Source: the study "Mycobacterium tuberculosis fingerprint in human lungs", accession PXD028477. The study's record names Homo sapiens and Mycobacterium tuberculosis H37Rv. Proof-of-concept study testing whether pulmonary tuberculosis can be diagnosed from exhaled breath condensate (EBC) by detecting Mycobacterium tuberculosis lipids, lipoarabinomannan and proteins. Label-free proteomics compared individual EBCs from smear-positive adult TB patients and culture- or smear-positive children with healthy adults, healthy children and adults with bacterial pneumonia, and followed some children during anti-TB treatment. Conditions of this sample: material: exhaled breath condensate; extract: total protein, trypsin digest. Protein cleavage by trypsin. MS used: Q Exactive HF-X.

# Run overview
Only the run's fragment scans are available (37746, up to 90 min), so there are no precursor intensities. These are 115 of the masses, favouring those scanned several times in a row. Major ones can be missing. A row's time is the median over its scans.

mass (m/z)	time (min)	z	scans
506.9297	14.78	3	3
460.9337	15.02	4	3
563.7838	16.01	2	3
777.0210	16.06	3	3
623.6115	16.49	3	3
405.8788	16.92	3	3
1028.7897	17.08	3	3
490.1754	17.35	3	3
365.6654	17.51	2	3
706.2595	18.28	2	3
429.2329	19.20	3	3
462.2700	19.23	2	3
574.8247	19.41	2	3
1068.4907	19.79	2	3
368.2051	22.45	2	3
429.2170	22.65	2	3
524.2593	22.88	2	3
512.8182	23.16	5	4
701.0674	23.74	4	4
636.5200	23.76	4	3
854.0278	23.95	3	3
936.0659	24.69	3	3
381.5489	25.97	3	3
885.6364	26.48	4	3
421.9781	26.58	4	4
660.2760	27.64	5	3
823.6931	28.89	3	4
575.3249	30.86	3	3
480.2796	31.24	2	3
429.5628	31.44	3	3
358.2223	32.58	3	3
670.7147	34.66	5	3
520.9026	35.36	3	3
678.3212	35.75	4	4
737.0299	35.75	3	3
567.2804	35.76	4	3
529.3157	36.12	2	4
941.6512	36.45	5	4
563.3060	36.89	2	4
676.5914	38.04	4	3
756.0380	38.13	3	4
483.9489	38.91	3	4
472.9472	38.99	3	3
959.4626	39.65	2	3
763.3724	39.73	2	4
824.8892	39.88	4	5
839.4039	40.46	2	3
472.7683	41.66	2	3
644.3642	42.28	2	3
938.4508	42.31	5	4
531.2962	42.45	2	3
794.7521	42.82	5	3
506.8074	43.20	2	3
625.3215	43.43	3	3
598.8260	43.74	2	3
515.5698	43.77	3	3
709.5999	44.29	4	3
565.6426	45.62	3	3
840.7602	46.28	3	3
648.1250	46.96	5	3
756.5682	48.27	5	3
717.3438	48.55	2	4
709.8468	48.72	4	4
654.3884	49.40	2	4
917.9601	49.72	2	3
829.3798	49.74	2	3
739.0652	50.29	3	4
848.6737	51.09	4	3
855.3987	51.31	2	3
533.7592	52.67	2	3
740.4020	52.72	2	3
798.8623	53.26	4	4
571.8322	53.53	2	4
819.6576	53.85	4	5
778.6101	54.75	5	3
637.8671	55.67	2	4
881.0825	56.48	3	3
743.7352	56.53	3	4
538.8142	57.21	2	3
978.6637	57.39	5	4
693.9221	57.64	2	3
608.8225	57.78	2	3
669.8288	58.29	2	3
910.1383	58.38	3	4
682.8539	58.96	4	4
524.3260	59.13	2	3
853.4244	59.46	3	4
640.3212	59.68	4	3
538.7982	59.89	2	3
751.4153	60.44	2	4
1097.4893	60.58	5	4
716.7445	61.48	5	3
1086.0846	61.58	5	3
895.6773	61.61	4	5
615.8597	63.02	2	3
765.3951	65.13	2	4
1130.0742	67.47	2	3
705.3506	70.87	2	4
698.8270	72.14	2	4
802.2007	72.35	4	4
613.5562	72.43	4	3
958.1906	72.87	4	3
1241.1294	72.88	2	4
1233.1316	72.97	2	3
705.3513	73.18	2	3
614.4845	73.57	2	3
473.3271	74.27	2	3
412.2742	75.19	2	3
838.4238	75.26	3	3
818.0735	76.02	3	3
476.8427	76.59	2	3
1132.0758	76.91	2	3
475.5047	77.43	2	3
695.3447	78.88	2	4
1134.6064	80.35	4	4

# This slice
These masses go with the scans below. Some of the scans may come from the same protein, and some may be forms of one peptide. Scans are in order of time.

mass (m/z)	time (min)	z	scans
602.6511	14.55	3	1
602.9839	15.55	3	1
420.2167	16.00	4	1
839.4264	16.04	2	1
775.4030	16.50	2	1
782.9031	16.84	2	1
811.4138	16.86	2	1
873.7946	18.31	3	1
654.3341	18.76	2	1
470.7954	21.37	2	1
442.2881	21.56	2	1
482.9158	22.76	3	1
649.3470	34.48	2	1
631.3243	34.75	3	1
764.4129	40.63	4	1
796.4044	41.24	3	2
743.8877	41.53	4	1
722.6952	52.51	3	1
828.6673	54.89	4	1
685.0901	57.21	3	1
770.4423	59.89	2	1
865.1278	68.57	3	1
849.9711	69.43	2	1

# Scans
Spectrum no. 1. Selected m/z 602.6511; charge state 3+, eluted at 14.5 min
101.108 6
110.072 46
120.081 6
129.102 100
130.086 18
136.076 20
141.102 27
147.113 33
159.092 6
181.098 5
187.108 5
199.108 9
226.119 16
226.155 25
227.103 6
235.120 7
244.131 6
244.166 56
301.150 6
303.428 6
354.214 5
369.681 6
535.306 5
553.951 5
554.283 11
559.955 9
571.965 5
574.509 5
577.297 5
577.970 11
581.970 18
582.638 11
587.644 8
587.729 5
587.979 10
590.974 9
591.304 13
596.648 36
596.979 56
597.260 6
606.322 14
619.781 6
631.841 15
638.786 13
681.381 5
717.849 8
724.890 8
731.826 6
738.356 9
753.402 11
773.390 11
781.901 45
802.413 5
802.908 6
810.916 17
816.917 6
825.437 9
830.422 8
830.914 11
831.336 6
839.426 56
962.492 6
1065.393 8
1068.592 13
Peptide: no peptide assigned

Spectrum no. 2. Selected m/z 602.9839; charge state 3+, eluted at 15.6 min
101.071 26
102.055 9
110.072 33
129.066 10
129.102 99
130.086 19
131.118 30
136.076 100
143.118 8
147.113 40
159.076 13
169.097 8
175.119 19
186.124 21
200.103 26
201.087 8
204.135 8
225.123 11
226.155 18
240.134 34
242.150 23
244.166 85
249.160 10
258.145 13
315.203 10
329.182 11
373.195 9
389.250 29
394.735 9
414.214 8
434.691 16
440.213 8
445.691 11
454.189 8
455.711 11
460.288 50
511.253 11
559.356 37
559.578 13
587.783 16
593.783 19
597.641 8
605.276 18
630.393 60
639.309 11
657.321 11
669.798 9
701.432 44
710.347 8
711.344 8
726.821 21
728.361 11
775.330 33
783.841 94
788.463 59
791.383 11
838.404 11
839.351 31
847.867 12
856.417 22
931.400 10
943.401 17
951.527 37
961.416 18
Peptide: EKAEAQAQYSAAVAK(cam)GK (prob. 0.90)
Source protein: Inter-alpha-trypsin inhibitor heavy chain H4 (ITIH4, Q14624)
Matched peaks:
101.071 26 imm. Q
102.055 9 a1
110.072 33 n/a
129.066 10 n/a
129.102 99 y1-H2O
130.086 19 y1-NH3
131.118 30 n/a
136.076 100 imm. Y
143.118 8 n/a
147.113 40 y1
159.076 13 int. SA
169.097 8 n/a
175.119 19 n/a
186.124 21 y2-H2O
200.103 26 int. AQ
201.087 8 int. AE
204.135 8 y2
225.123 11 n/a
226.155 18 n/a
240.134 34 b2-H2O
242.150 23 int. AAV
244.166 85 n/a
249.160 10 n/a
258.145 13 b2
315.203 10 n/a
329.182 11 b3
373.195 9 n/a
389.250 29 y3
394.735 9 y8(2+)
414.214 8 n/a
434.691 16 n/a
440.213 8 b4-H2O
445.691 11 n/a
454.189 8 n/a
455.711 11 n/a
460.288 50 y4
511.253 11 b5-H2O
559.356 37 y5
559.578 13 n/a
587.783 16 n/a
593.783 19 n/a
597.641 8 n/a
605.276 18 n/a
630.393 60 y6
639.309 11 b6-H2O
657.321 11 b6
669.798 9 n/a
701.432 44 y7
710.347 8 b7-H2O
711.344 8 n/a
726.821 21 n/a
728.361 11 b7
775.330 33 n/a
783.841 94 n/a
788.463 59 y8
791.383 11 n/a
838.404 11 b8-H2O
839.351 31 n/a
847.867 12 n/a
856.417 22 b8
931.400 10 n/a
943.401 17 n/a
951.527 37 y9
961.416 18 n/a

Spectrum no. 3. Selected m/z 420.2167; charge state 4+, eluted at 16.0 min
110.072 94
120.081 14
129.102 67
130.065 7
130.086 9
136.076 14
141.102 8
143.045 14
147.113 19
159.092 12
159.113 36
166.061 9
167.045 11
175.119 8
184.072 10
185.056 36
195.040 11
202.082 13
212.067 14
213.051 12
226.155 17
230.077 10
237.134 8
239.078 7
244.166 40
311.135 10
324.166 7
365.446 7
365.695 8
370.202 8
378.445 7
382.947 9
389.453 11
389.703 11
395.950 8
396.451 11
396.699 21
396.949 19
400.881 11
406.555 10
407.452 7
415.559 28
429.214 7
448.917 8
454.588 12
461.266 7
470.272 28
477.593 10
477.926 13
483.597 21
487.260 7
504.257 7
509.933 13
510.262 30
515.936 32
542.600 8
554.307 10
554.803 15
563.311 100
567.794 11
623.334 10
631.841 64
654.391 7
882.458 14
Peptide: DNSVHWERPQK(cam)PK (prob. 0.70) / something else (prob. 0.30)
Source protein: Alpha-2-macroglobulin (A2M, P01023), if the peptide is right
Matched peaks:
110.072 94 imm. H
120.081 14 n/a
129.102 67 y1-H2O
130.065 7 n/a
130.086 9 y1-NH3
136.076 14 n/a
141.102 8 n/a
143.045 14 n/a
147.113 19 y1
159.092 12 imm. W
159.113 36 n/a
166.061 9 n/a
167.045 11 n/a
175.119 8 n/a
184.072 10 n/a
185.056 36 n/a
195.040 11 n/a
202.082 13 a2
212.067 14 b2-H2O
213.051 12 b2-NH3
226.155 17 y2-H2O
230.077 10 b2
237.134 8 int. VH
239.078 7 n/a
244.166 40 y2
311.135 10 n/a
324.166 7 int. SVH
365.446 7 n/a
365.695 8 n/a
370.202 8 n/a
378.445 7 n/a
382.947 9 n/a
389.453 11 n/a
389.703 11 n/a
395.950 8 n/a
396.451 11 n/a
396.699 21 n/a
396.949 19 n/a
400.881 11 n/a
406.555 10 n/a
407.452 7 n/a
415.559 28 n/a
429.214 7 n/a
448.917 8 n/a
454.588 12 y10(3+)
461.266 7 y7-H2O(2+)
470.272 28 y7(2+)
477.593 10 n/a
477.926 13 n/a
483.597 21 y11(3+)
487.260 7 n/a
504.257 7 n/a
509.933 13 n/a
510.262 30 n/a
515.936 32 n/a
542.600 8 n/a
554.307 10 y8-H2O(2+)
554.803 15 y8-NH3(2+)
563.311 100 y8(2+)
567.794 11 n/a
623.334 10 y9-NH3(2+)
631.841 64 y9(2+)
654.391 7 y5
882.458 14 n/a

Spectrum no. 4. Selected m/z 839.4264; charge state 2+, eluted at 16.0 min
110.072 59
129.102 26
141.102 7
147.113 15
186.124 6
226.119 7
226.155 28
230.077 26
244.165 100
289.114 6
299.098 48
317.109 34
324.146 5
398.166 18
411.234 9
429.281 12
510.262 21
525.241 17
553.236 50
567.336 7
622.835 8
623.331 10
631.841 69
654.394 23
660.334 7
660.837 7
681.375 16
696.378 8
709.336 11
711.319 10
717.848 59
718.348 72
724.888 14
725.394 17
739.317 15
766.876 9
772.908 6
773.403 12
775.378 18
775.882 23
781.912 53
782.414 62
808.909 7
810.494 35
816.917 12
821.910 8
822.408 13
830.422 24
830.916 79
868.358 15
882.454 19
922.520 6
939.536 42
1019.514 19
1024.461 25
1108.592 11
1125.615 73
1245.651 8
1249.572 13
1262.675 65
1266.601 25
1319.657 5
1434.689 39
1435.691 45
Peptide: DNSVHWERPQK(cam)PK (prob. 0.90)
Source protein: Alpha-2-macroglobulin (A2M, P01023)
Matched peaks:
110.072 59 imm. H
129.102 26 y1-H2O
141.102 7 n/a
147.113 15 y1
186.124 6 n/a
226.119 7 int. PQ
226.155 28 y2-H2O
230.077 26 b2
244.165 100 y2
289.114 6 a3
299.098 48 b3-H2O
317.109 34 b3
324.146 5 int. HW
398.166 18 b4-H2O
411.234 9 int. PQK(cam)
429.281 12 y3
510.262 21 n/a
525.241 17 a5
553.236 50 b5
567.336 7 int. RPQK(cam)
622.835 8 y9-H2O(2+)
623.331 10 y9-NH3(2+)
631.841 69 y9(2+)
654.394 23 y5
660.334 7 n/a
660.837 7 n/a
681.375 16 y10(2+)
696.378 8 n/a
709.336 11 b11-NH3(2+)
711.319 10 a6
717.848 59 b11(2+)
718.348 72 b11(2+) iso1
724.888 14 y11(2+)
725.394 17 y11(2+) iso1
739.317 15 b6
766.876 9 n/a
772.908 6 y12-H2O(2+)
773.403 12 y12-NH3(2+)
775.378 18 n/a
775.882 23 n/a
781.912 53 y12(2+)
782.414 62 y12(2+) iso1
808.909 7 n/a
810.494 35 y6
816.917 12 n/a
821.910 8 n/a
822.408 13 n/a
830.422 24 parent-H2O(2+)
830.916 79 parent-NH3(2+)
868.358 15 b7
882.454 19 n/a
922.520 6 n/a
939.536 42 y7
1019.514 19 n/a
1024.461 25 b8
1108.592 11 y8-NH3
1125.615 73 y8
1245.651 8 y9-NH3
1249.572 13 b10
1262.675 65 y9
1266.601 25 n/a
1319.657 5 n/a
1434.689 39 b11
1435.691 45 b11 iso1

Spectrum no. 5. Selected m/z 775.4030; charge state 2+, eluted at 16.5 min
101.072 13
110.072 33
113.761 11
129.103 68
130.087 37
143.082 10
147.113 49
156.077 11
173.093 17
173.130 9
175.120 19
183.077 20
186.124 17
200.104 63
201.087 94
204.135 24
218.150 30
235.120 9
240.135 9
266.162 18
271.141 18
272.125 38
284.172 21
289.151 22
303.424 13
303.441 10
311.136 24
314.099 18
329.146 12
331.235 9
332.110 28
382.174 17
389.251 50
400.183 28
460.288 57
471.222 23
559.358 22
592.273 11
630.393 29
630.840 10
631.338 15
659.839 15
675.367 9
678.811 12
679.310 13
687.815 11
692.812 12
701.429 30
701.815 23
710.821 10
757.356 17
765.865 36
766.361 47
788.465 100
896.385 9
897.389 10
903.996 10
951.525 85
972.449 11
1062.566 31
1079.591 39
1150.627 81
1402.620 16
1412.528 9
Compared with scan 2, the neutral mass is about 257.14 Da lighter. Recurring here: that scan's y2, y3, y4, y5, y6, y7, y8 and y9. Moved by the same mass: scan 2's b6 to 400.183 (b4 here), b7 to 471.222 (b5 here).
Peptide: AEAQAQYSAAVAK(cam)GK (prob. 0.90)
Source protein: Inter-alpha-trypsin inhibitor heavy chain H4 (ITIH4, Q14624)
Matched peaks:
101.072 13 imm. Q
110.072 33 n/a
113.761 11 n/a
129.103 68 y1-H2O
130.087 37 y1-NH3
143.082 10 int. AA
147.113 49 y1
156.077 11 n/a
173.093 17 a2
173.130 9 n/a
175.120 19 n/a
183.077 20 b2-H2O
186.124 17 y2-H2O
200.104 63 int. AQ
201.087 94 b2
204.135 24 y2
218.150 30 n/a
235.120 9 n/a
240.135 9 n/a
266.162 18 n/a
271.141 18 int. AQA
272.125 38 b3
284.172 21 n/a
289.151 22 n/a
303.424 13 n/a
303.441 10 n/a
311.136 24 int. EAQ-H2O
314.099 18 n/a
329.146 12 int. EAQ
331.235 9 n/a
332.110 28 n/a
382.174 17 b4-H2O
389.251 50 y3
400.183 28 b4
460.288 57 y4
471.222 23 b5
559.358 22 y5
592.273 11 n/a
630.393 29 y6
630.840 10 y12-H2O(2+)
631.338 15 y12-NH3(2+)
659.839 15 n/a
675.367 9 y13(2+)
678.811 12 n/a
679.310 13 n/a
687.815 11 n/a
692.812 12 n/a
701.429 30 y7
701.815 23 n/a
710.821 10 n/a
757.356 17 n/a
765.865 36 n/a
766.361 47 n/a
788.465 100 y8
896.385 9 n/a
897.389 10 n/a
903.996 10 n/a
951.525 85 y9
972.449 11 n/a
1062.566 31 y10-NH3
1079.591 39 y10
1150.627 81 y11
1402.620 16 n/a
1412.528 9 n/a

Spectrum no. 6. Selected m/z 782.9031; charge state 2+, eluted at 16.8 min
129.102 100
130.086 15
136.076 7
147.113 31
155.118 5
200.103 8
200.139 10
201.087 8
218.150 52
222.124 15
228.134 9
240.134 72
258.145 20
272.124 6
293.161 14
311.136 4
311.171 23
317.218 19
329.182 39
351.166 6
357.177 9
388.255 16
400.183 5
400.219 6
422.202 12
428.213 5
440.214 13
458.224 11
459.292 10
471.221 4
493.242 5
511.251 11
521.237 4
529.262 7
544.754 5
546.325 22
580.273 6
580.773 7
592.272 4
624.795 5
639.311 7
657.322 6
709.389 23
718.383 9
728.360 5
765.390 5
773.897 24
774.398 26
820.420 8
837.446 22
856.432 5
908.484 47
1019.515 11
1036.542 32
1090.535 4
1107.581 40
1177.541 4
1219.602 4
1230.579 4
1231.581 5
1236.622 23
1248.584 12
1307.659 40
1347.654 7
Relative to scan 2, the neutral mass is about 242.14 Da lighter. Shared peaks include scan 2's b2, b3, b6, b7 and y1. Moved by the same mass: scan 2's y4 to 218.150 (y2 here), y5 to 317.218 (y3 here), y6 to 388.255 (y4 here), y7 to 459.292 (y5 here), y8 to 546.325 (y6 here).
Peptide: EKAEAQAQYSAAVAK (prob. 0.99)
Source protein: Inter-alpha-trypsin inhibitor heavy chain H4 (ITIH4, Q14624)
Matched peaks:
129.102 100 y1-H2O
130.086 15 y1-NH3
136.076 7 imm. Y
147.113 31 y1
155.118 5 n/a
200.103 8 int. AQ
200.139 10 y2-H2O
201.087 8 int. AE
218.150 52 y2
222.124 15 n/a
228.134 9 n/a
240.134 72 b2-H2O
258.145 20 b2
272.124 6 int. AEA
293.161 14 n/a
311.136 4 n/a
311.171 23 b3-H2O
317.218 19 y3
329.182 39 b3
351.166 6 n/a
357.177 9 n/a
388.255 16 y4
400.183 5 int. AEAQ
400.219 6 int. KAEA
422.202 12 n/a
428.213 5 n/a
440.214 13 b4-H2O
458.224 11 b4
459.292 10 y5
471.221 4 n/a
493.242 5 n/a
511.251 11 b5-H2O
521.237 4 n/a
529.262 7 b5
544.754 5 b10-H2O(2+)
546.325 22 y6
580.273 6 b11-H2O(2+)
580.773 7 b11-H2O(2+) iso1
592.272 4 n/a
624.795 5 b12(2+)
639.311 7 b6-H2O
657.322 6 b6
709.389 23 y7
718.383 9 y14(2+)
728.360 5 b7
765.390 5 n/a
773.897 24 parent-H2O(2+)
774.398 26 parent-H2O(2+) iso1
820.420 8 y8-NH3
837.446 22 y8
856.432 5 n/a
908.484 47 y9
1019.515 11 y10-NH3
1036.542 32 y10
1090.535 4 n/a
1107.581 40 y11
1177.541 4 b11
1219.602 4 y12-NH3
1230.579 4 b12-H2O
1231.581 5 b12-H2O iso1
1236.622 23 y12
1248.584 12 b12
1307.659 40 y13
1347.654 7 b13

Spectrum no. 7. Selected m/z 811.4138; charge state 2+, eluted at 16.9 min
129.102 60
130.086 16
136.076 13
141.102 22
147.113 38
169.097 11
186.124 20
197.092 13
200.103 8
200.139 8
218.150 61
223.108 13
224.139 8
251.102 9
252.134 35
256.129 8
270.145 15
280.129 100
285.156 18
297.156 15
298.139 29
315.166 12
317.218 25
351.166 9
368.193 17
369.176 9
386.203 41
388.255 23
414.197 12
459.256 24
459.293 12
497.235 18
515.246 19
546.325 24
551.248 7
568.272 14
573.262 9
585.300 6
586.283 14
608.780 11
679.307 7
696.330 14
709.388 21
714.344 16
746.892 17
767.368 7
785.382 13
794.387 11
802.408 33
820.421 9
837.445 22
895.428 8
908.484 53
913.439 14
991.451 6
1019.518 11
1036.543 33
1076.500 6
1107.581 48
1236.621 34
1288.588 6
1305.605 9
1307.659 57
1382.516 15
Relative to scan 6, the neutral mass is about 57.02 Da heavier. The peaks in common include scan 6's y6, y7, y8, y9, y10, y11, y12 and y13. Shifted by that mass: that scan's b2 to 315.166, b3 to 386.203, b4 to 515.246, b5 to 586.283, b6 to 714.344.
Peptide: EK(cam)AEAQAQYSAAVAK (prob. 0.70) / something else (prob. 0.30)
Source protein: Inter-alpha-trypsin inhibitor heavy chain H4 (ITIH4, Q14624), if the peptide is right
Matched peaks:
129.102 60 y1-H2O
130.086 16 y1-NH3
136.076 13 imm. Y
141.102 22 n/a
147.113 38 y1
169.097 11 n/a
186.124 20 n/a
197.092 13 n/a
200.103 8 int. AQ
200.139 8 y2-H2O
218.150 61 y2
223.108 13 int. YS-CO
224.139 8 n/a
251.102 9 int. YS
252.134 35 n/a
256.129 8 n/a
270.145 15 n/a
280.129 100 n/a
285.156 18 n/a
297.156 15 b2-H2O
298.139 29 b2-NH3
315.166 12 b2
317.218 25 y3
351.166 9 n/a
368.193 17 b3-H2O
369.176 9 b3-NH3
386.203 41 b3
388.255 23 y4
414.197 12 n/a
459.256 24 n/a
459.293 12 y5
497.235 18 b4-H2O
515.246 19 b4
546.325 24 y6
551.248 7 n/a
568.272 14 b5-H2O
573.262 9 b10-H2O(2+)
585.300 6 n/a
586.283 14 b5
608.780 11 b11-H2O(2+)
679.307 7 n/a
696.330 14 b6-H2O
709.388 21 y7
714.344 16 b6
746.892 17 y14(2+)
767.368 7 b7-H2O
785.382 13 b7
794.387 11 n/a
802.408 33 parent-H2O(2+)
820.421 9 y8-NH3
837.445 22 y8
895.428 8 b8-H2O
908.484 53 y9
913.439 14 b8
991.451 6 n/a
1019.518 11 y10-NH3
1036.543 33 y10
1076.500 6 b9
1107.581 48 y11
1236.621 34 y12
1288.588 6 b12-NH3
1305.605 9 b12
1307.659 57 y13
1382.516 15 n/a

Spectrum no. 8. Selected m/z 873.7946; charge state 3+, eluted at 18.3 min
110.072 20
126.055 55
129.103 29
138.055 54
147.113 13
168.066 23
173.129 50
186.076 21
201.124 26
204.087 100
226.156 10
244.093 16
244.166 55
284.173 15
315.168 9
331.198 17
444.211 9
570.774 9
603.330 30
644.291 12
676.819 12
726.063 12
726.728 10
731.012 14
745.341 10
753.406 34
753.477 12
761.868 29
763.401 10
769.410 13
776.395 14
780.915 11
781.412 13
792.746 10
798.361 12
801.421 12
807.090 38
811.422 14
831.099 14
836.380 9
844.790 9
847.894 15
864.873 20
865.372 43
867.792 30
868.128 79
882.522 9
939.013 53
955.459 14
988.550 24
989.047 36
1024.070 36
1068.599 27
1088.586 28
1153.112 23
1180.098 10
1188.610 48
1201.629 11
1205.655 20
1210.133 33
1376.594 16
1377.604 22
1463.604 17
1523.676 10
Relative to scan 4, this peptide measures about 941.52 Da heavier. Recurring here: scan 4's y1 and y2. Shifted by that mass, divided by the ion's charge: scan 4's b11(2+) to 1188.610 (b20(2+) here).
Peptide: SLNEEAVKKDNSVHWERPQKPK (prob. 0.99)
Source protein: Alpha-2-macroglobulin (A2M, P01023)
Matched peaks:
110.072 20 imm. H
126.055 55 n/a
129.103 29 y1-H2O
138.055 54 n/a
147.113 13 y1
168.066 23 n/a
173.129 50 a2
186.076 21 n/a
201.124 26 b2
204.087 100 n/a
226.156 10 y2-H2O
244.093 16 int. NE
244.166 55 y2
284.173 15 n/a
315.168 9 b3
331.198 17 n/a
444.211 9 b4
570.774 9 n/a
603.330 30 y9(2+)
644.291 12 b6
676.819 12 n/a
726.063 12 n/a
726.728 10 n/a
731.012 14 n/a
745.341 10 n/a
753.406 34 y12(2+)
753.477 12 y6
761.868 29 n/a
763.401 10 n/a
769.410 13 n/a
776.395 14 b14(2+)
780.915 11 n/a
781.412 13 n/a
792.746 10 n/a
798.361 12 n/a
801.421 12 n/a
807.090 38 y20(3+)
811.422 14 n/a
831.099 14 n/a
836.380 9 n/a
844.790 9 y21(3+)
847.894 15 n/a
864.873 20 n/a
865.372 43 n/a
867.792 30 parent-H2O(3+)
868.128 79 parent-NH3(3+)
882.522 9 y7
939.013 53 y15(2+)
955.459 14 n/a
988.550 24 y16(2+)
989.047 36 y16(2+) iso1
1024.070 36 y17(2+)
1068.599 27 y8
1088.586 28 y18(2+)
1153.112 23 y19(2+)
1180.098 10 b20-NH3(2+)
1188.610 48 b20(2+)
1201.629 11 y20-NH3(2+)
1205.655 20 y9
1210.133 33 y20(2+)
1376.594 16 n/a
1377.604 22 n/a
1463.604 17 n/a
1523.676 10 n/a

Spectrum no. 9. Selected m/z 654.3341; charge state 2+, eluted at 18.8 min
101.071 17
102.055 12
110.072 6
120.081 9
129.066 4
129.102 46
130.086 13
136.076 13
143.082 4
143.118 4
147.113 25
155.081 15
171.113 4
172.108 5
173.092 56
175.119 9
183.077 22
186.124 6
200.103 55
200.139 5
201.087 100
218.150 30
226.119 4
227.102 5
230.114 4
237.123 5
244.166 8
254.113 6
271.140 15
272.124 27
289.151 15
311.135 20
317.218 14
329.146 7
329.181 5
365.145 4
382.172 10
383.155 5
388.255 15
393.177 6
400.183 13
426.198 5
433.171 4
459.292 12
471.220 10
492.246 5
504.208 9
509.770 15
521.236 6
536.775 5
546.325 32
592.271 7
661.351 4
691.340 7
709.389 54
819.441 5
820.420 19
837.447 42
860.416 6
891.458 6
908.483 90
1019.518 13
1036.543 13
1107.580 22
Relative to scan 5, this peptide measures about 242.14 Da lighter. Recurring here: scan 5's b2, b3, b4, b5 and y1. Moved by the same mass: that scan's y4 to 218.150 (y2 here), y5 to 317.218 (y3 here), y6 to 388.255 (y4 here), y7 to 459.292 (y5 here), y8 to 546.325 (y6 here).
Peptide: AEAQAQYSAAVAK (prob. 0.99)
Source protein: Inter-alpha-trypsin inhibitor heavy chain H4 (ITIH4, Q14624)
Matched peaks:
101.071 17 imm. Q
102.055 12 imm. E
110.072 6 n/a
120.081 9 n/a
129.066 4 n/a
129.102 46 y1-H2O
130.086 13 y1-NH3
136.076 13 imm. Y
143.082 4 int. AA
143.118 4 int. AV-CO
147.113 25 y1
155.081 15 n/a
171.113 4 int. AV
172.108 5 int. AQ-CO
173.092 56 a2
175.119 9 n/a
183.077 22 b2-H2O
186.124 6 n/a
200.103 55 int. AQ
200.139 5 y2-H2O
201.087 100 b2
218.150 30 y2
226.119 4 n/a
227.102 5 n/a
230.114 4 int. SAA
237.123 5 n/a
244.166 8 n/a
254.113 6 b3-H2O
271.140 15 int. AQA
272.124 27 b3
289.151 15 n/a
311.135 20 int. EAQ-H2O
317.218 14 y3
329.146 7 int. EAQ
329.181 5 int. SAAV
365.145 4 n/a
382.172 10 b4-H2O
383.155 5 b4-NH3
388.255 15 y4
393.177 6 int. YSAA
400.183 13 b4
426.198 5 n/a
433.171 4 n/a
459.292 12 y5
471.220 10 b5
492.246 5 n/a
504.208 9 n/a
509.770 15 y10-H2O(2+)
521.236 6 n/a
536.775 5 n/a
546.325 32 y6
592.271 7 n/a
661.351 4 n/a
691.340 7 n/a
709.389 54 y7
819.441 5 y8-H2O
820.420 19 y8-NH3
837.447 42 y8
860.416 6 n/a
891.458 6 y9-NH3
908.483 90 y9
1019.518 13 y10-NH3
1036.543 13 y10
1107.580 22 y11

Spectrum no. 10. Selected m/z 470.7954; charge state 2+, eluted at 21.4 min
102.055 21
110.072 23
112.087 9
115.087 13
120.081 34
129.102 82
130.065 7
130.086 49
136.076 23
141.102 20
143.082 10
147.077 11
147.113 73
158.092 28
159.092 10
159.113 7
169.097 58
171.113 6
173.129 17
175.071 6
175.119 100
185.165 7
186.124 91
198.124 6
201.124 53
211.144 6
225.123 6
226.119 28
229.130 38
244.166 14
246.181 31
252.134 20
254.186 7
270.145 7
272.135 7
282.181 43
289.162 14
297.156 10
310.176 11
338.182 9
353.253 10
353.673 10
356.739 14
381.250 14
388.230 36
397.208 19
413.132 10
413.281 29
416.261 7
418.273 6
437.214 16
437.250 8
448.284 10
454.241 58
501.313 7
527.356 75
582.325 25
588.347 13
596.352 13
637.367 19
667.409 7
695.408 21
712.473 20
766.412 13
Peptide: DLK(cam)PAIVK (prob. 0.75) / something else (prob. 0.25)
Source protein: Alpha-2-macroglobulin (A2M, P01023) (or a close relative), if the peptide is right
Matched peaks:
102.055 21 n/a
110.072 23 n/a
112.087 9 n/a
115.087 13 n/a
120.081 34 n/a
129.102 82 y1-H2O
130.065 7 n/a
130.086 49 y1-NH3
136.076 23 n/a
141.102 20 n/a
143.082 10 n/a
147.077 11 n/a
147.113 73 y1
158.092 28 n/a
159.092 10 n/a
159.113 7 n/a
169.097 58 n/a
171.113 6 n/a
173.129 17 n/a
175.071 6 n/a
175.119 100 n/a
185.165 7 n/a
186.124 91 n/a
198.124 6 n/a
201.124 53 a2
211.144 6 n/a
225.123 6 n/a
226.119 28 n/a
229.130 38 n/a
244.166 14 n/a
246.181 31 y2
252.134 20 n/a
254.186 7 n/a
270.145 7 n/a
272.135 7 n/a
282.181 43 int. PAI
289.162 14 n/a
297.156 10 n/a
310.176 11 n/a
338.182 9 n/a
353.253 10 n/a
353.673 10 n/a
356.739 14 y6(2+)
381.250 14 int. PAIV
388.230 36 n/a
397.208 19 b3-NH3
413.132 10 n/a
413.281 29 y7(2+)
416.261 7 n/a
418.273 6 n/a
437.214 16 n/a
437.250 8 n/a
448.284 10 n/a
454.241 58 n/a
501.313 7 n/a
527.356 75 y5
582.325 25 b5
588.347 13 n/a
596.352 13 n/a
637.367 19 n/a
667.409 7 a6
695.408 21 b6
712.473 20 y6
766.412 13 n/a

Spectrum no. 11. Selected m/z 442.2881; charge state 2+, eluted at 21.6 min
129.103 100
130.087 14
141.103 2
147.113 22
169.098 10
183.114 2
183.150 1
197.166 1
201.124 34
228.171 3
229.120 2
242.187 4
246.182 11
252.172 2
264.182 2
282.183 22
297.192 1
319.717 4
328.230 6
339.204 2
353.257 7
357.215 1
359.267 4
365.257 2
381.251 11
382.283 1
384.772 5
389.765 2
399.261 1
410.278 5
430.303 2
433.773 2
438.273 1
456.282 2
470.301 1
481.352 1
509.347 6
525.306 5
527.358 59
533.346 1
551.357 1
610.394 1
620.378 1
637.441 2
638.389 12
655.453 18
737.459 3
Peptide: DLKPAIVK (prob. 0.90)
Source protein: Alpha-2-macroglobulin (A2M, P01023) (or a close relative)
Matched peaks:
129.103 100 y1-H2O
130.087 14 y1-NH3
141.103 2 int. PA-CO
147.113 22 y1
169.098 10 int. PA
183.114 2 n/a
183.150 1 n/a
197.166 1 n/a
201.124 34 a2
228.171 3 y2-H2O
229.120 2 b2
242.187 4 int. LK
246.182 11 y2
252.172 2 n/a
264.182 2 y5(2+)
282.183 22 int. PAI
297.192 1 int. KPA
319.717 4 y6-NH3(2+)
328.230 6 y6(2+)
339.204 2 b3-H2O
353.257 7 n/a
357.215 1 b3
359.267 4 y3
365.257 2 n/a
381.251 11 int. PAIV
382.283 1 n/a
384.772 5 y7(2+)
389.765 2 n/a
399.261 1 n/a
410.278 5 int. LKPA
430.303 2 y4
433.773 2 parent-NH3(2+)
438.273 1 n/a
456.282 2 n/a
470.301 1 n/a
481.352 1 n/a
509.347 6 n/a
525.306 5 b5
527.358 59 y5
533.346 1 n/a
551.357 1 n/a
610.394 1 a6
620.378 1 b6-H2O
637.441 2 n/a
638.389 12 b6
655.453 18 y6
737.459 3 b7

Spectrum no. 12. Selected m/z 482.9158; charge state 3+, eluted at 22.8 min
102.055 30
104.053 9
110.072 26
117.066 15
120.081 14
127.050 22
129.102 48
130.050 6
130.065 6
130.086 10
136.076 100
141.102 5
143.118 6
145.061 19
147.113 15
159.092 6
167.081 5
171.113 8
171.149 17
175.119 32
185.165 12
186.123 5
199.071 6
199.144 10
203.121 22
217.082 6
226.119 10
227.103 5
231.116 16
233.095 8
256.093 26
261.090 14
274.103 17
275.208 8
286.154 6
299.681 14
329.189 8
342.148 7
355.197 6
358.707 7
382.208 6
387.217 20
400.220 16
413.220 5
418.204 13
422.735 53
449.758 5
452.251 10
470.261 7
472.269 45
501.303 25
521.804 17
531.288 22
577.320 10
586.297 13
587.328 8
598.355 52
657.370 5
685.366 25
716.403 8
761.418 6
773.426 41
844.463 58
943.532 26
Peptide: GSEMVVAGK(cam)LQDR (prob. 0.90)
Source protein: Inter-alpha-trypsin inhibitor heavy chain H4 (ITIH4, Q14624)
Matched peaks:
102.055 30 imm. E
104.053 9 imm. M
110.072 26 n/a
117.066 15 a2
120.081 14 n/a
127.050 22 b2-H2O
129.102 48 n/a
130.050 6 n/a
130.065 6 n/a
130.086 10 n/a
136.076 100 n/a
141.102 5 n/a
143.118 6 int. VA-CO
145.061 19 b2
147.113 15 n/a
159.092 6 n/a
167.081 5 n/a
171.113 8 int. VA
171.149 17 int. VV-CO
175.119 32 y1
185.165 12 n/a
186.123 5 n/a
199.071 6 int. SE-H2O
199.144 10 int. VV
203.121 22 int. MV-CO
217.082 6 int. SE
226.119 10 n/a
227.103 5 n/a
231.116 16 int. MV
233.095 8 int. EM-CO
256.093 26 b3-H2O
261.090 14 int. EM
274.103 17 b3
275.208 8 n/a
286.154 6 n/a
299.681 14 n/a
329.189 8 n/a
342.148 7 n/a
355.197 6 n/a
358.707 7 y5(2+)
382.208 6 n/a
387.217 20 y6(2+)
400.220 16 n/a
413.220 5 n/a
418.204 13 y3
422.735 53 y7(2+)
449.758 5 n/a
452.251 10 n/a
470.261 7 n/a
472.269 45 y8(2+)
501.303 25 n/a
521.804 17 y9(2+)
531.288 22 y4
577.320 10 n/a
586.297 13 n/a
587.328 8 y10(2+)
598.355 52 n/a
657.370 5 n/a
685.366 25 n/a
716.403 8 y5
761.418 6 n/a
773.426 41 y6
844.463 58 y7
943.532 26 y8

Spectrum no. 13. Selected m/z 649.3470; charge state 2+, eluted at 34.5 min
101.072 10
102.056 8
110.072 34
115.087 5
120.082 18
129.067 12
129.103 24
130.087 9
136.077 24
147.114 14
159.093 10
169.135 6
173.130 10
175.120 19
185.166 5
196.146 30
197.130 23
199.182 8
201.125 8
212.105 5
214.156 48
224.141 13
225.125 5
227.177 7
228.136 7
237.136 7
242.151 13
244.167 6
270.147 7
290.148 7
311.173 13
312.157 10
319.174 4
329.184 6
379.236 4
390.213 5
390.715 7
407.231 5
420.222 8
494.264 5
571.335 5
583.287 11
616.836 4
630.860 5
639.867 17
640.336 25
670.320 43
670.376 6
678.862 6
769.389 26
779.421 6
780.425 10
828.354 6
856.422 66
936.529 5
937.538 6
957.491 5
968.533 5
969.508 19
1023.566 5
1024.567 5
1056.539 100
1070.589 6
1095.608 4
Peptide: QISLSVSYTGSR (prob. 0.90)
Source protein: Alpha-2-macroglobulin (A2M, P01023)
Matched peaks:
101.072 10 a1
102.056 8 n/a
110.072 34 n/a
115.087 5 n/a
120.082 18 n/a
129.067 12 n/a
129.103 24 n/a
130.087 9 n/a
136.077 24 imm. Y
147.114 14 n/a
159.093 10 n/a
169.135 6 n/a
173.130 10 int. IS-CO
175.120 19 y1
185.166 5 n/a
196.146 30 n/a
197.130 23 n/a
199.182 8 n/a
201.125 8 int. IS
212.105 5 n/a
214.156 48 a2
224.141 13 b2-H2O
225.125 5 b2-NH3
227.177 7 n/a
228.136 7 n/a
237.136 7 n/a
242.151 13 b2
244.167 6 n/a
270.147 7 n/a
290.148 7 n/a
311.173 13 b3-H2O
312.157 10 b3-NH3
319.174 4 y3
329.184 6 b3
379.236 4 n/a
390.213 5 n/a
390.715 7 n/a
407.231 5 n/a
420.222 8 y4
494.264 5 n/a
571.335 5 n/a
583.287 11 y5
616.836 4 n/a
630.860 5 n/a
639.867 17 n/a
640.336 25 parent-H2O(2+)
670.320 43 y6
670.376 6 n/a
678.862 6 n/a
769.389 26 y7
779.421 6 n/a
780.425 10 n/a
828.354 6 n/a
856.422 66 y8
936.529 5 n/a
937.538 6 n/a
957.491 5 n/a
968.533 5 n/a
969.508 19 y9
1023.566 5 n/a
1024.567 5 n/a
1056.539 100 y10
1070.589 6 n/a
1095.608 4 n/a

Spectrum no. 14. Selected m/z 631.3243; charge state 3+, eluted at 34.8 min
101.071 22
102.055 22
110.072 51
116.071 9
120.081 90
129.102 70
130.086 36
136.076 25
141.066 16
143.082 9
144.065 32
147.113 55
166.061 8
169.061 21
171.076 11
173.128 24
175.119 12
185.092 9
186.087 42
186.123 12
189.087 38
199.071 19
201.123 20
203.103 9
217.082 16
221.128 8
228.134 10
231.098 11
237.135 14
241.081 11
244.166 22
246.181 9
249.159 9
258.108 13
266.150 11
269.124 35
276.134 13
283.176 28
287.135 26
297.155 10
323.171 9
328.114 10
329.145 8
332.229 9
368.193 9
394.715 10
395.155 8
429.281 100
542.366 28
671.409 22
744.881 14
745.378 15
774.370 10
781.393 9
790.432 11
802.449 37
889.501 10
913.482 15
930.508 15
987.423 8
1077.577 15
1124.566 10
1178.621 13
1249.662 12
Peptide: ANTVQEATFQMELPK(cam)K (prob. 0.90)
Source protein: Inter-alpha-trypsin inhibitor heavy chain H4 (ITIH4, Q14624)
Matched peaks:
101.071 22 imm. Q
102.055 22 imm. E
110.072 51 n/a
116.071 9 n/a
120.081 90 imm. F
129.102 70 y1-H2O
130.086 36 y1-NH3
136.076 25 n/a
141.066 16 n/a
143.082 9 n/a
144.065 32 n/a
147.113 55 y1
166.061 8 n/a
169.061 21 b2-NH3
171.076 11 n/a
173.128 24 int. TV-CO
175.119 12 n/a
185.092 9 n/a
186.087 42 b2
186.123 12 n/a
189.087 38 n/a
199.071 19 n/a
201.123 20 int. TV
203.103 9 n/a
217.082 16 n/a
221.128 8 n/a
228.134 10 int. VQ
231.098 11 n/a
237.135 14 n/a
241.081 11 n/a
244.166 22 n/a
246.181 9 n/a
249.159 9 n/a
258.108 13 int. QE
266.150 11 n/a
269.124 35 b3-H2O
276.134 13 int. FQ
283.176 28 int. PK(cam)
287.135 26 b3
297.155 10 n/a
323.171 9 n/a
328.114 10 n/a
329.145 8 int. QEA
332.229 9 y2
368.193 9 b4-H2O
394.715 10 n/a
395.155 8 n/a
429.281 100 y3
542.366 28 y4
671.409 22 y5
744.881 14 y12-H2O(2+)
745.378 15 y12-NH3(2+)
774.370 10 n/a
781.393 9 n/a
790.432 11 n/a
802.449 37 y6
889.501 10 n/a
913.482 15 y7-NH3
930.508 15 y7
987.423 8 n/a
1077.577 15 y8
1124.566 10 n/a
1178.621 13 y9
1249.662 12 y10

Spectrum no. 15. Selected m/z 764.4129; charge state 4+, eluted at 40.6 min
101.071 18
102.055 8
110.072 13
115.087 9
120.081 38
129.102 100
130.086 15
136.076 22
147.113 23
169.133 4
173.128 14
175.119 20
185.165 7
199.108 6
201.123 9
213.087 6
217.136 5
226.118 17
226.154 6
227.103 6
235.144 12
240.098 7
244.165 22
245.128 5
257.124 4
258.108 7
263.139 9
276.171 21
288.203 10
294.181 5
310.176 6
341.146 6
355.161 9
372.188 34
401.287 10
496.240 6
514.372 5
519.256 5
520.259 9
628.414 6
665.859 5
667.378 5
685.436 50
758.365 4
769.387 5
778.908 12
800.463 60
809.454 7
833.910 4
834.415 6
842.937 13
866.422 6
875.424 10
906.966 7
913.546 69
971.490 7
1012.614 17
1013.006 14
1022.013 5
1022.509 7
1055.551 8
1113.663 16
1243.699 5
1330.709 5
Peptide: FKPTLSQQQK(cam)SPEQQETVLDGNLIIR (prob. 0.65) / something else (prob. 0.35)
Source protein: Inter-alpha-trypsin inhibitor heavy chain H4 (ITIH4, Q14624), if the peptide is right
Matched peaks:
101.071 18 imm. Q
102.055 8 imm. E
110.072 13 n/a
115.087 9 n/a
120.081 38 imm. F
129.102 100 n/a
130.086 15 n/a
136.076 22 n/a
147.113 23 n/a
169.133 4 n/a
173.128 14 int. LS-CO
175.119 20 y1
185.165 7 n/a
199.108 6 int. PT
201.123 9 int. LS
213.087 6 n/a
217.136 5 n/a
226.118 17 n/a
226.154 6 int. KP
227.103 6 int. PE
235.144 12 n/a
240.098 7 int. EQ-H2O
244.165 22 n/a
245.128 5 n/a
257.124 4 int. QQ
258.108 7 int. EQ
263.139 9 n/a
276.171 21 b2
288.203 10 y2
294.181 5 b5(2+)
310.176 6 n/a
341.146 6 n/a
355.161 9 int. PEQ
372.188 34 n/a
401.287 10 y3
496.240 6 n/a
514.372 5 y4
519.256 5 n/a
520.259 9 n/a
628.414 6 y5
665.859 5 b11(2+)
667.378 5 n/a
685.436 50 y6
758.365 4 n/a
769.387 5 n/a
778.908 12 b13(2+)
800.463 60 y7
809.454 7 n/a
833.910 4 n/a
834.415 6 n/a
842.937 13 b14(2+)
866.422 6 n/a
875.424 10 n/a
906.966 7 b15(2+)
913.546 69 y8
971.490 7 b16(2+)
1012.614 17 y9
1013.006 14 b17-H2O(2+)
1022.013 5 b17(2+)
1022.509 7 b17(2+) iso1
1055.551 8 n/a
1113.663 16 y10
1243.699 5 n/a
1330.709 5 b11

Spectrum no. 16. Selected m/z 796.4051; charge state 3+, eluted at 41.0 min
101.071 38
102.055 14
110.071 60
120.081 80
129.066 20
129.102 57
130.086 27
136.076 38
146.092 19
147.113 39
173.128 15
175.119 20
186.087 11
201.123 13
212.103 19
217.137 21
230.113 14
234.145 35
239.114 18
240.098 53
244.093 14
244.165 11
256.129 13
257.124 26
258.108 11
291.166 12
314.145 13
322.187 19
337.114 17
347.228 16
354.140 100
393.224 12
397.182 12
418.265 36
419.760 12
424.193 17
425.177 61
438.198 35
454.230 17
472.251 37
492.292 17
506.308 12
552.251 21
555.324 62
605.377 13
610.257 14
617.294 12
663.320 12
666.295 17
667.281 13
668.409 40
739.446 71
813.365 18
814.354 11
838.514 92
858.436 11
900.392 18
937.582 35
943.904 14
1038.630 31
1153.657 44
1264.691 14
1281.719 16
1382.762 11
Peptide: QQNAQGGFSSTQDTVVALHALSK (prob. 0.99)
Source protein: Alpha-2-macroglobulin (A2M, P01023)
Matched peaks:
101.071 38 a1
102.055 14 n/a
110.071 60 imm. H
120.081 80 imm. F
129.066 20 n/a
129.102 57 y1-H2O
130.086 27 y1-NH3
136.076 38 n/a
146.092 19 n/a
147.113 39 y1
173.128 15 n/a
175.119 20 n/a
186.087 11 int. NA
201.123 13 y4-NH3(2+)
212.103 19 int. TQ-H2O
217.137 21 n/a
230.113 14 int. TQ
234.145 35 y2
239.114 18 b2-H2O
240.098 53 b2-NH3
244.093 14 int. QD
244.165 11 n/a
256.129 13 n/a
257.124 26 b2
258.108 11 n/a
291.166 12 n/a
314.145 13 int. QNA
322.187 19 int. ALH
337.114 17 n/a
347.228 16 y3
354.140 100 b3-NH3
393.224 12 int. ALHA
397.182 12 n/a
418.265 36 y4
419.760 12 y8(2+)
424.193 17 b4-H2O
425.177 61 b4-NH3
438.198 35 n/a
454.230 17 n/a
472.251 37 n/a
492.292 17 n/a
506.308 12 n/a
552.251 21 b5-H2O
555.324 62 y5
605.377 13 n/a
610.257 14 b6-NH3
617.294 12 n/a
663.320 12 n/a
666.295 17 b7-H2O
667.281 13 b7-NH3
668.409 40 y6
739.446 71 y7
813.365 18 b8-H2O
814.354 11 b8-NH3
838.514 92 y8
858.436 11 n/a
900.392 18 b9-H2O
937.582 35 y9
943.904 14 n/a
1038.630 31 y10
1153.657 44 y11
1264.691 14 y12-NH3
1281.719 16 y12
1382.762 11 y13
Looks chimeric with: MLADAPPQDPSC(cam)C(cam)SGALYYGSK [z=3] - y3 291.166, y4 454.230, y5 617.294, y8 858.436

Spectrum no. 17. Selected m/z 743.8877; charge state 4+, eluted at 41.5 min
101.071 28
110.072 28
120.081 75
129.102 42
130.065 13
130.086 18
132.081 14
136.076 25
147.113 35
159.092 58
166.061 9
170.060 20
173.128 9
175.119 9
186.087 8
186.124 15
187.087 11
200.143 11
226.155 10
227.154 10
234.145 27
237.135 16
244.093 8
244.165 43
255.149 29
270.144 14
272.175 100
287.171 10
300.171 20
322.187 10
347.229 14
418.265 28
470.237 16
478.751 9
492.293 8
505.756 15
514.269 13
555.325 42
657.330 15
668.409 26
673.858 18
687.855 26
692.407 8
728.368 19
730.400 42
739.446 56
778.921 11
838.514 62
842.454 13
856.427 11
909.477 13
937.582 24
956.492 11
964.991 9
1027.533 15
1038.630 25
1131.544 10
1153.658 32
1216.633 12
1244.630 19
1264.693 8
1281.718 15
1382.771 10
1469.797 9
Relative to scan 16, this peptide measures about 585.33 Da heavier. Shared peaks include that scan's y6, y7, y8, y9, y10, y11, y12 and y13. Moved by the same mass: scan 16's b2 to 842.454 (b6 here).
Peptide: WITK(cam)QQNAQGGFSSTQDTVVALHALSK (prob. 0.70) / something else (prob. 0.30)
Source protein: Alpha-2-macroglobulin (A2M, P01023), if the peptide is right
Matched peaks:
101.071 28 imm. Q
110.072 28 imm. H
120.081 75 imm. F
129.102 42 y1-H2O
130.065 13 n/a
130.086 18 y1-NH3
132.081 14 n/a
136.076 25 n/a
147.113 35 y1
159.092 58 imm. W
166.061 9 n/a
170.060 20 n/a
173.128 9 n/a
175.119 9 n/a
186.087 8 int. NA
186.124 15 n/a
187.087 11 n/a
200.143 11 n/a
226.155 10 n/a
227.154 10 n/a
234.145 27 y2
237.135 16 n/a
244.093 8 int. QD
244.165 43 n/a
255.149 29 n/a
270.144 14 n/a
272.175 100 a2
287.171 10 int. TK(cam)
300.171 20 b2
322.187 10 int. ALH
347.229 14 y3
418.265 28 y4
470.237 16 b7-NH3(2+)
478.751 9 b7(2+)
492.293 8 n/a
505.756 15 b8-NH3(2+)
514.269 13 b8(2+)
555.325 42 y5
657.330 15 n/a
668.409 26 y6
673.858 18 n/a
687.855 26 n/a
692.407 8 n/a
728.368 19 n/a
730.400 42 n/a
739.446 56 y7
778.921 11 y15(2+)
838.514 62 y8
842.454 13 b6
856.427 11 n/a
909.477 13 y18(2+)
937.582 24 y9
956.492 11 b7
964.991 9 y19-NH3(2+)
1027.533 15 b8
1038.630 25 y10
1131.544 10 n/a
1153.658 32 y11
1216.633 12 n/a
1244.630 19 n/a
1264.693 8 y12-NH3
1281.718 15 y12
1382.771 10 y13
1469.797 9 y14

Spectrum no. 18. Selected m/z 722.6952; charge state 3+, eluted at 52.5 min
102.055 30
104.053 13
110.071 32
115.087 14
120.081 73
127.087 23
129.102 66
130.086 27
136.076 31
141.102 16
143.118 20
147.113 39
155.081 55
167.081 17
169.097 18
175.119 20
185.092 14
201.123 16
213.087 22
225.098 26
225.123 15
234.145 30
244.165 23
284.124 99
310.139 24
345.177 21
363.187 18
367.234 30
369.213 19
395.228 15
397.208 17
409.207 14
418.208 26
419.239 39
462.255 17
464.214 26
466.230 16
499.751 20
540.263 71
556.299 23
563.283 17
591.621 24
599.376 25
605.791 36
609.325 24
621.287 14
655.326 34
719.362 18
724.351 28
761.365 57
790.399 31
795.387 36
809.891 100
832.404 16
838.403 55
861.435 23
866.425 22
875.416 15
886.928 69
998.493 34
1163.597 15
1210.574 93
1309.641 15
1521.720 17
Peptide: unidentified

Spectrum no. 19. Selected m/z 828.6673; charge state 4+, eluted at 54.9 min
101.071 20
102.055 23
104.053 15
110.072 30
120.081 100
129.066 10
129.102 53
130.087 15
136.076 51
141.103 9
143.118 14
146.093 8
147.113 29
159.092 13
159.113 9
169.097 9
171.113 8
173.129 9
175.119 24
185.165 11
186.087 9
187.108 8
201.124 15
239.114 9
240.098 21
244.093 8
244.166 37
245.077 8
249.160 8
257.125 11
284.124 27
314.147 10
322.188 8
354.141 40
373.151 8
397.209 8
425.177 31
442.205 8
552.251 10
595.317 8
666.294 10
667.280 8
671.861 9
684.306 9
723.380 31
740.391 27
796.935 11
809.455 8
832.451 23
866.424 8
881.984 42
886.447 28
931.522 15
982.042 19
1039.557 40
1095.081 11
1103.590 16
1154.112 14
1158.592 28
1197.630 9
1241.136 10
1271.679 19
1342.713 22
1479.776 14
Compared with scan 16, this peptide measures about 924.45 Da heavier. Recurring here: that scan's b2. Shifted by that mass, divided by the ion's charge: that scan's y2 to 1158.592 (y10 here), y3 to 1271.679 (y11 here), y4 to 1342.713 (y12 here), y5 to 1479.776 (y13 here), y8(2+) to 881.984 (y16(2+) here).
Peptide: QQNAQGGFSSTQDTVVALHALSK(cam)YGAATFTR (prob. 0.75) / something else (prob. 0.25)
Source protein: Alpha-2-macroglobulin (A2M, P01023), if the peptide is right
Matched peaks:
101.071 20 a1
102.055 23 n/a
104.053 15 n/a
110.072 30 imm. H
120.081 100 imm. F
129.066 10 int. GA
129.102 53 n/a
130.087 15 n/a
136.076 51 imm. Y
141.103 9 n/a
143.118 14 int. VA-CO
146.093 8 n/a
147.113 29 n/a
159.092 13 n/a
159.113 9 n/a
169.097 9 n/a
171.113 8 int. VA
173.129 9 int. TV-CO
175.119 24 y1
185.165 11 n/a
186.087 9 int. NA
187.108 8 n/a
201.124 15 int. TV
239.114 9 b2-H2O
240.098 21 b2-NH3
244.093 8 int. QD
244.166 37 n/a
245.077 8 n/a
249.160 8 n/a
257.125 11 b2
284.124 27 n/a
314.147 10 int. QNA
322.188 8 int. ALH
354.141 40 b3-NH3
373.151 8 n/a
397.209 8 n/a
425.177 31 b4-NH3
442.205 8 b4
552.251 10 b5-H2O
595.317 8 y5
666.294 10 b7-H2O
667.280 8 b7-NH3
671.861 9 y12(2+)
684.306 9 b7
723.380 31 y7
740.391 27 y13(2+)
796.935 11 y14(2+)
809.455 8 n/a
832.451 23 y15(2+)
866.424 8 n/a
881.984 42 y16(2+)
886.447 28 y8
931.522 15 y17(2+)
982.042 19 y18(2+)
1039.557 40 y19(2+)
1095.081 11 y20-NH3(2+)
1103.590 16 y20(2+)
1154.112 14 y21(2+)
1158.592 28 y10
1197.630 9 y22(2+)
1241.136 10 y23(2+)
1271.679 19 y11
1342.713 22 y12
1479.776 14 y13

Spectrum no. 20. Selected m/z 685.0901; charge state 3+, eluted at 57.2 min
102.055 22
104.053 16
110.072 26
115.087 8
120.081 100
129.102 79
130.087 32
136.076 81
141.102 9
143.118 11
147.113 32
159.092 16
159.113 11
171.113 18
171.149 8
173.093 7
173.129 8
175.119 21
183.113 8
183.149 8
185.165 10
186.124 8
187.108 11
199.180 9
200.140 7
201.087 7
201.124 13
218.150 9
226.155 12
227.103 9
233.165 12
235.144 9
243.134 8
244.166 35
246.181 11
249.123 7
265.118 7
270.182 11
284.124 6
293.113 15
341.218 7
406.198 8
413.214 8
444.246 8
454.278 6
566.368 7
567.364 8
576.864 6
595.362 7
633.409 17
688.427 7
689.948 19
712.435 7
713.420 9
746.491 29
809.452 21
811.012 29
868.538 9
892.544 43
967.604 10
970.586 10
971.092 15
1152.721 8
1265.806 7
Peptide: LGVYELLLK(cam)VRPQQLVK (prob. 0.90)
Source protein: Inter-alpha-trypsin inhibitor heavy chain H4 (ITIH4, Q14624)
Matched peaks:
102.055 22 imm. E
104.053 16 n/a
110.072 26 n/a
115.087 8 n/a
120.081 100 n/a
129.102 79 y1-H2O
130.087 32 y1-NH3
136.076 81 imm. Y
141.102 9 n/a
143.118 11 a2
147.113 32 y1
159.092 16 n/a
159.113 11 n/a
171.113 18 b2
171.149 8 n/a
173.093 7 n/a
173.129 8 n/a
175.119 21 n/a
183.113 8 n/a
183.149 8 n/a
185.165 10 n/a
186.124 8 n/a
187.108 11 n/a
199.180 9 n/a
200.140 7 n/a
201.087 7 n/a
201.124 13 n/a
218.150 9 n/a
226.155 12 n/a
227.103 9 n/a
233.165 12 n/a
235.144 9 n/a
243.134 8 int. EL
244.166 35 y4(2+)
246.181 11 y2
249.123 7 n/a
265.118 7 int. YE-CO
270.182 11 b3
284.124 6 n/a
293.113 15 int. YE
341.218 7 int. QLV
406.198 8 int. YEL
413.214 8 n/a
444.246 8 n/a
454.278 6 n/a
566.368 7 n/a
567.364 8 n/a
576.864 6 y9(2+)
595.362 7 y14(3+)
633.409 17 y10(2+)
688.427 7 n/a
689.948 19 y11(2+)
712.435 7 y6
713.420 9 n/a
746.491 29 y12(2+)
809.452 21 n/a
811.012 29 y13(2+)
868.538 9 y7
892.544 43 y14(2+)
967.604 10 y8
970.586 10 y16(2+)
971.092 15 y16(2+) iso1
1152.721 8 y9
1265.806 7 y10

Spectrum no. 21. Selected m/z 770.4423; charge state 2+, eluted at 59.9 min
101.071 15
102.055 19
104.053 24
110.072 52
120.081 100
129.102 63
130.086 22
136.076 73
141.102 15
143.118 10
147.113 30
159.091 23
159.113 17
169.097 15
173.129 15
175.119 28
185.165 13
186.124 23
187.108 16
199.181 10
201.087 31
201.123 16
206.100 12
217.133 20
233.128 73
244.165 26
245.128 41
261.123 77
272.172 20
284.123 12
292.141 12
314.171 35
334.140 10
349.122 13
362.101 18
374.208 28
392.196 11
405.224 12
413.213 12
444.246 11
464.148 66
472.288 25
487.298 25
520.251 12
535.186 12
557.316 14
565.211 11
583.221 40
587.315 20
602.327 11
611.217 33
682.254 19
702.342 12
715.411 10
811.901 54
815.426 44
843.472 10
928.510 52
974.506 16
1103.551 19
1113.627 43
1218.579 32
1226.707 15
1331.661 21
Peptide: EALIK(cam)ILDDLSPR (prob. 0.90)
Source protein: Inter-alpha-trypsin inhibitor heavy chain H4 (ITIH4, Q14624)
Matched peaks:
101.071 15 n/a
102.055 19 a1
104.053 24 n/a
110.072 52 n/a
120.081 100 n/a
129.102 63 n/a
130.086 22 n/a
136.076 73 n/a
141.102 15 n/a
143.118 10 n/a
147.113 30 n/a
159.091 23 n/a
159.113 17 n/a
169.097 15 n/a
173.129 15 n/a
175.119 28 y1
185.165 13 n/a
186.124 23 n/a
187.108 16 n/a
199.181 10 n/a
201.087 31 b2
201.123 16 n/a
206.100 12 n/a
217.133 20 n/a
233.128 73 n/a
244.165 26 n/a
245.128 41 n/a
261.123 77 n/a
272.172 20 y2
284.123 12 n/a
292.141 12 n/a
314.171 35 b3
334.140 10 n/a
349.122 13 n/a
362.101 18 n/a
374.208 28 n/a
392.196 11 n/a
405.224 12 n/a
413.213 12 n/a
444.246 11 n/a
464.148 66 n/a
472.288 25 y4
487.298 25 n/a
520.251 12 n/a
535.186 12 n/a
557.316 14 y9(2+)
565.211 11 n/a
583.221 40 n/a
587.315 20 y5
602.327 11 n/a
611.217 33 n/a
682.254 19 n/a
702.342 12 y6
715.411 10 n/a
811.901 54 n/a
815.426 44 y7
843.472 10 n/a
928.510 52 y8
974.506 16 n/a
1103.551 19 n/a
1113.627 43 y9
1218.579 32 n/a
1226.707 15 y10
1331.661 21 n/a

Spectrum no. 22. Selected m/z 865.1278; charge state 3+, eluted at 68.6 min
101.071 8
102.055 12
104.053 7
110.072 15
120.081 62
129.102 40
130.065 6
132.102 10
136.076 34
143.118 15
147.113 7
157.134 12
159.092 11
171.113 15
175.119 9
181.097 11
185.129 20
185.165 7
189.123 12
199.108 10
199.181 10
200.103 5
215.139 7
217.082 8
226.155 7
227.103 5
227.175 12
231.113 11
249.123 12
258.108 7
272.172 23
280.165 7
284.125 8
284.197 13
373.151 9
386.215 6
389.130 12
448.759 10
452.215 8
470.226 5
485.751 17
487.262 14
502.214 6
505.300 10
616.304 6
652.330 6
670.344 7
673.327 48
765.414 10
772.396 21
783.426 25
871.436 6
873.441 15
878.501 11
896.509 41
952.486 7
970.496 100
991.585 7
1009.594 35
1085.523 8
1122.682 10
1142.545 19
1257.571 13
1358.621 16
Peptide: LPEGSVSLIILLTDGDPTVGETNPR (prob. 0.99)
Source protein: Inter-alpha-trypsin inhibitor heavy chain H4 (ITIH4, Q14624)
Matched peaks:
101.071 8 n/a
102.055 12 imm. E
104.053 7 n/a
110.072 15 n/a
120.081 62 n/a
129.102 40 n/a
130.065 6 n/a
132.102 10 n/a
136.076 34 n/a
143.118 15 n/a
147.113 7 n/a
157.134 12 n/a
159.092 11 n/a
171.113 15 int. PT-CO
175.119 9 y1
181.097 11 int. PT-H2O
185.129 20 n/a
185.165 7 n/a
189.123 12 n/a
199.108 10 int. PT
199.181 10 int. LI-CO
200.103 5 n/a
215.139 7 int. LT
217.082 8 int. TD
226.155 7 n/a
227.103 5 int. PE
227.175 12 int. LI
231.113 11 n/a
249.123 12 n/a
258.108 7 n/a
272.172 23 y2
280.165 7 n/a
284.125 8 int. PEG
284.197 13 n/a
373.151 9 n/a
386.215 6 y3
389.130 12 int. TDGD
448.759 10 n/a
452.215 8 n/a
470.226 5 int. PEGSV
485.751 17 y9(2+)
487.262 14 y4
502.214 6 n/a
505.300 10 n/a
616.304 6 y5
652.330 6 b7-H2O
670.344 7 b7
673.327 48 y6
765.414 10 b8-H2O
772.396 21 y7
783.426 25 b8
871.436 6 n/a
873.441 15 y8
878.501 11 b9-H2O
896.509 41 b9
952.486 7 y9-H2O
970.496 100 y9
991.585 7 b10-H2O
1009.594 35 b10
1085.523 8 y10
1122.682 10 b11
1142.545 19 y11
1257.571 13 y12
1358.621 16 y13

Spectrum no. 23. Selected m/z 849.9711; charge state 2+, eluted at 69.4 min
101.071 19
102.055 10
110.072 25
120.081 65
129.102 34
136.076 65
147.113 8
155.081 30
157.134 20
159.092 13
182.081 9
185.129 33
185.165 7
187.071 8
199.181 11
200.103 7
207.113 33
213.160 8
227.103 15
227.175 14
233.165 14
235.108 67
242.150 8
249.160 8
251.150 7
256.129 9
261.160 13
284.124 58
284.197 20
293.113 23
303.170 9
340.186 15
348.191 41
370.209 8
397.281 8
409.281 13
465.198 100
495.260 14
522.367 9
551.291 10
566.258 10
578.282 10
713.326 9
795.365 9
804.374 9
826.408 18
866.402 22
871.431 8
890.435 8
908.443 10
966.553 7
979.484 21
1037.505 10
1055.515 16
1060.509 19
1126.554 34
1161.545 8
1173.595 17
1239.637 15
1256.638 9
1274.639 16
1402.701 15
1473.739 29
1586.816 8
Peptide: LLLQQVSLPELPGEY (prob. 0.70) / something else (prob. 0.30)
Source protein: Alpha-2-macroglobulin (A2M, P01023), if the peptide is right
Matched peaks:
101.071 19 imm. Q
102.055 10 imm. E
110.072 25 n/a
120.081 65 n/a
129.102 34 n/a
136.076 65 imm. Y
147.113 8 n/a
155.081 30 n/a
157.134 20 n/a
159.092 13 n/a
182.081 9 y1
185.129 33 n/a
185.165 7 n/a
187.071 8 n/a
199.181 11 a2
200.103 7 n/a
207.113 33 n/a
213.160 8 n/a
227.103 15 n/a
227.175 14 b2
233.165 14 n/a
235.108 67 n/a
242.150 8 n/a
249.160 8 n/a
251.150 7 n/a
256.129 9 n/a
261.160 13 n/a
284.124 58 n/a
284.197 20 n/a
293.113 23 y2-H2O
303.170 9 n/a
340.186 15 n/a
348.191 41 n/a
370.209 8 n/a
397.281 8 n/a
409.281 13 n/a
465.198 100 y4
495.260 14 n/a
522.367 9 n/a
551.291 10 n/a
566.258 10 n/a
578.282 10 y5
713.326 9 n/a
795.365 9 n/a
804.374 9 y7
826.408 18 n/a
866.402 22 n/a
871.431 8 n/a
890.435 8 n/a
908.443 10 n/a
966.553 7 n/a
979.484 21 n/a
1037.505 10 n/a
1055.515 16 n/a
1060.509 19 n/a
1126.554 34 n/a
1161.545 8 n/a
1173.595 17 n/a
1239.637 15 n/a
1256.638 9 n/a
1274.639 16 n/a
1402.701 15 n/a
1473.739 29 n/a
1586.816 8 n/a

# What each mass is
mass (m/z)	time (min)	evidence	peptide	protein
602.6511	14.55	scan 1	unassigned	-
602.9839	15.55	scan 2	EKAEAQAQYSAAVAK(cam)GK	ITIH4
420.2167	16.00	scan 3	DNSVHWERPQK(cam)PK (uncertain)	A2M, if the peptide is right
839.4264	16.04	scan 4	DNSVHWERPQK(cam)PK	A2M
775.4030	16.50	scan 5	AEAQAQYSAAVAK(cam)GK	ITIH4
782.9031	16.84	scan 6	EKAEAQAQYSAAVAK	ITIH4
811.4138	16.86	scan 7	EK(cam)AEAQAQYSAAVAK (uncertain)	ITIH4, if the peptide is right
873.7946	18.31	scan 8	SLNEEAVKKDNSVHWERPQKPK	A2M
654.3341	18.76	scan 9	AEAQAQYSAAVAK	ITIH4
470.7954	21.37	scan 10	DLK(cam)PAIVK (uncertain)	A2M (or a close relative), if the peptide is right
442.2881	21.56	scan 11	DLKPAIVK	A2M (or a close relative)
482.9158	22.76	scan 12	GSEMVVAGK(cam)LQDR	ITIH4
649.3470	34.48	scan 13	QISLSVSYTGSR	A2M
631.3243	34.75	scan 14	ANTVQEATFQMELPK(cam)K	ITIH4
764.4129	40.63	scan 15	FKPTLSQQQK(cam)SPEQQETVLDGNLIIR (uncertain)	ITIH4, if the peptide is right
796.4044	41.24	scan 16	QQNAQGGFSSTQDTVVALHALSK	A2M
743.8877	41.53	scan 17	WITK(cam)QQNAQGGFSSTQDTVVALHALSK (uncertain)	A2M, if the peptide is right
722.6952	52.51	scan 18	unassigned	-
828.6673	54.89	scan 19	QQNAQGGFSSTQDTVVALHALSK(cam)YGAATFTR (uncertain)	A2M, if the peptide is right
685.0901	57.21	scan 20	LGVYELLLK(cam)VRPQQLVK	ITIH4
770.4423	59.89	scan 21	EALIK(cam)ILDDLSPR	ITIH4
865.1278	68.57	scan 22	LPEGSVSLIILLTDGDPTVGETNPR	ITIH4
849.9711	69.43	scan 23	LLLQQVSLPELPGEY (uncertain)	A2M, if the peptide is right

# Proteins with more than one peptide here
- Scans 2, 5, 6, 9, 12, 14, 20, 21 and 22: 9 peptides of Inter-alpha-trypsin inhibitor heavy chain H4 (ITIH4, Q14624). These scans cover residues 61-76, 97-113, 154-170, 295-307, 372-396 and 488-500 of its 930 residues. Scans 7 and 15 may belong here too.
- Scans 4, 8, 11, 13 and 16: 5 peptides of Alpha-2-macroglobulin (A2M, P01023). These scans cover residues 1169-1190, 1241-1263, 1362-1373 and 1441-1448 of its 1474 residues. 1 of the peptides could also come from a close relative. Scans 3, 10, 17, 19 and 23 may belong here too.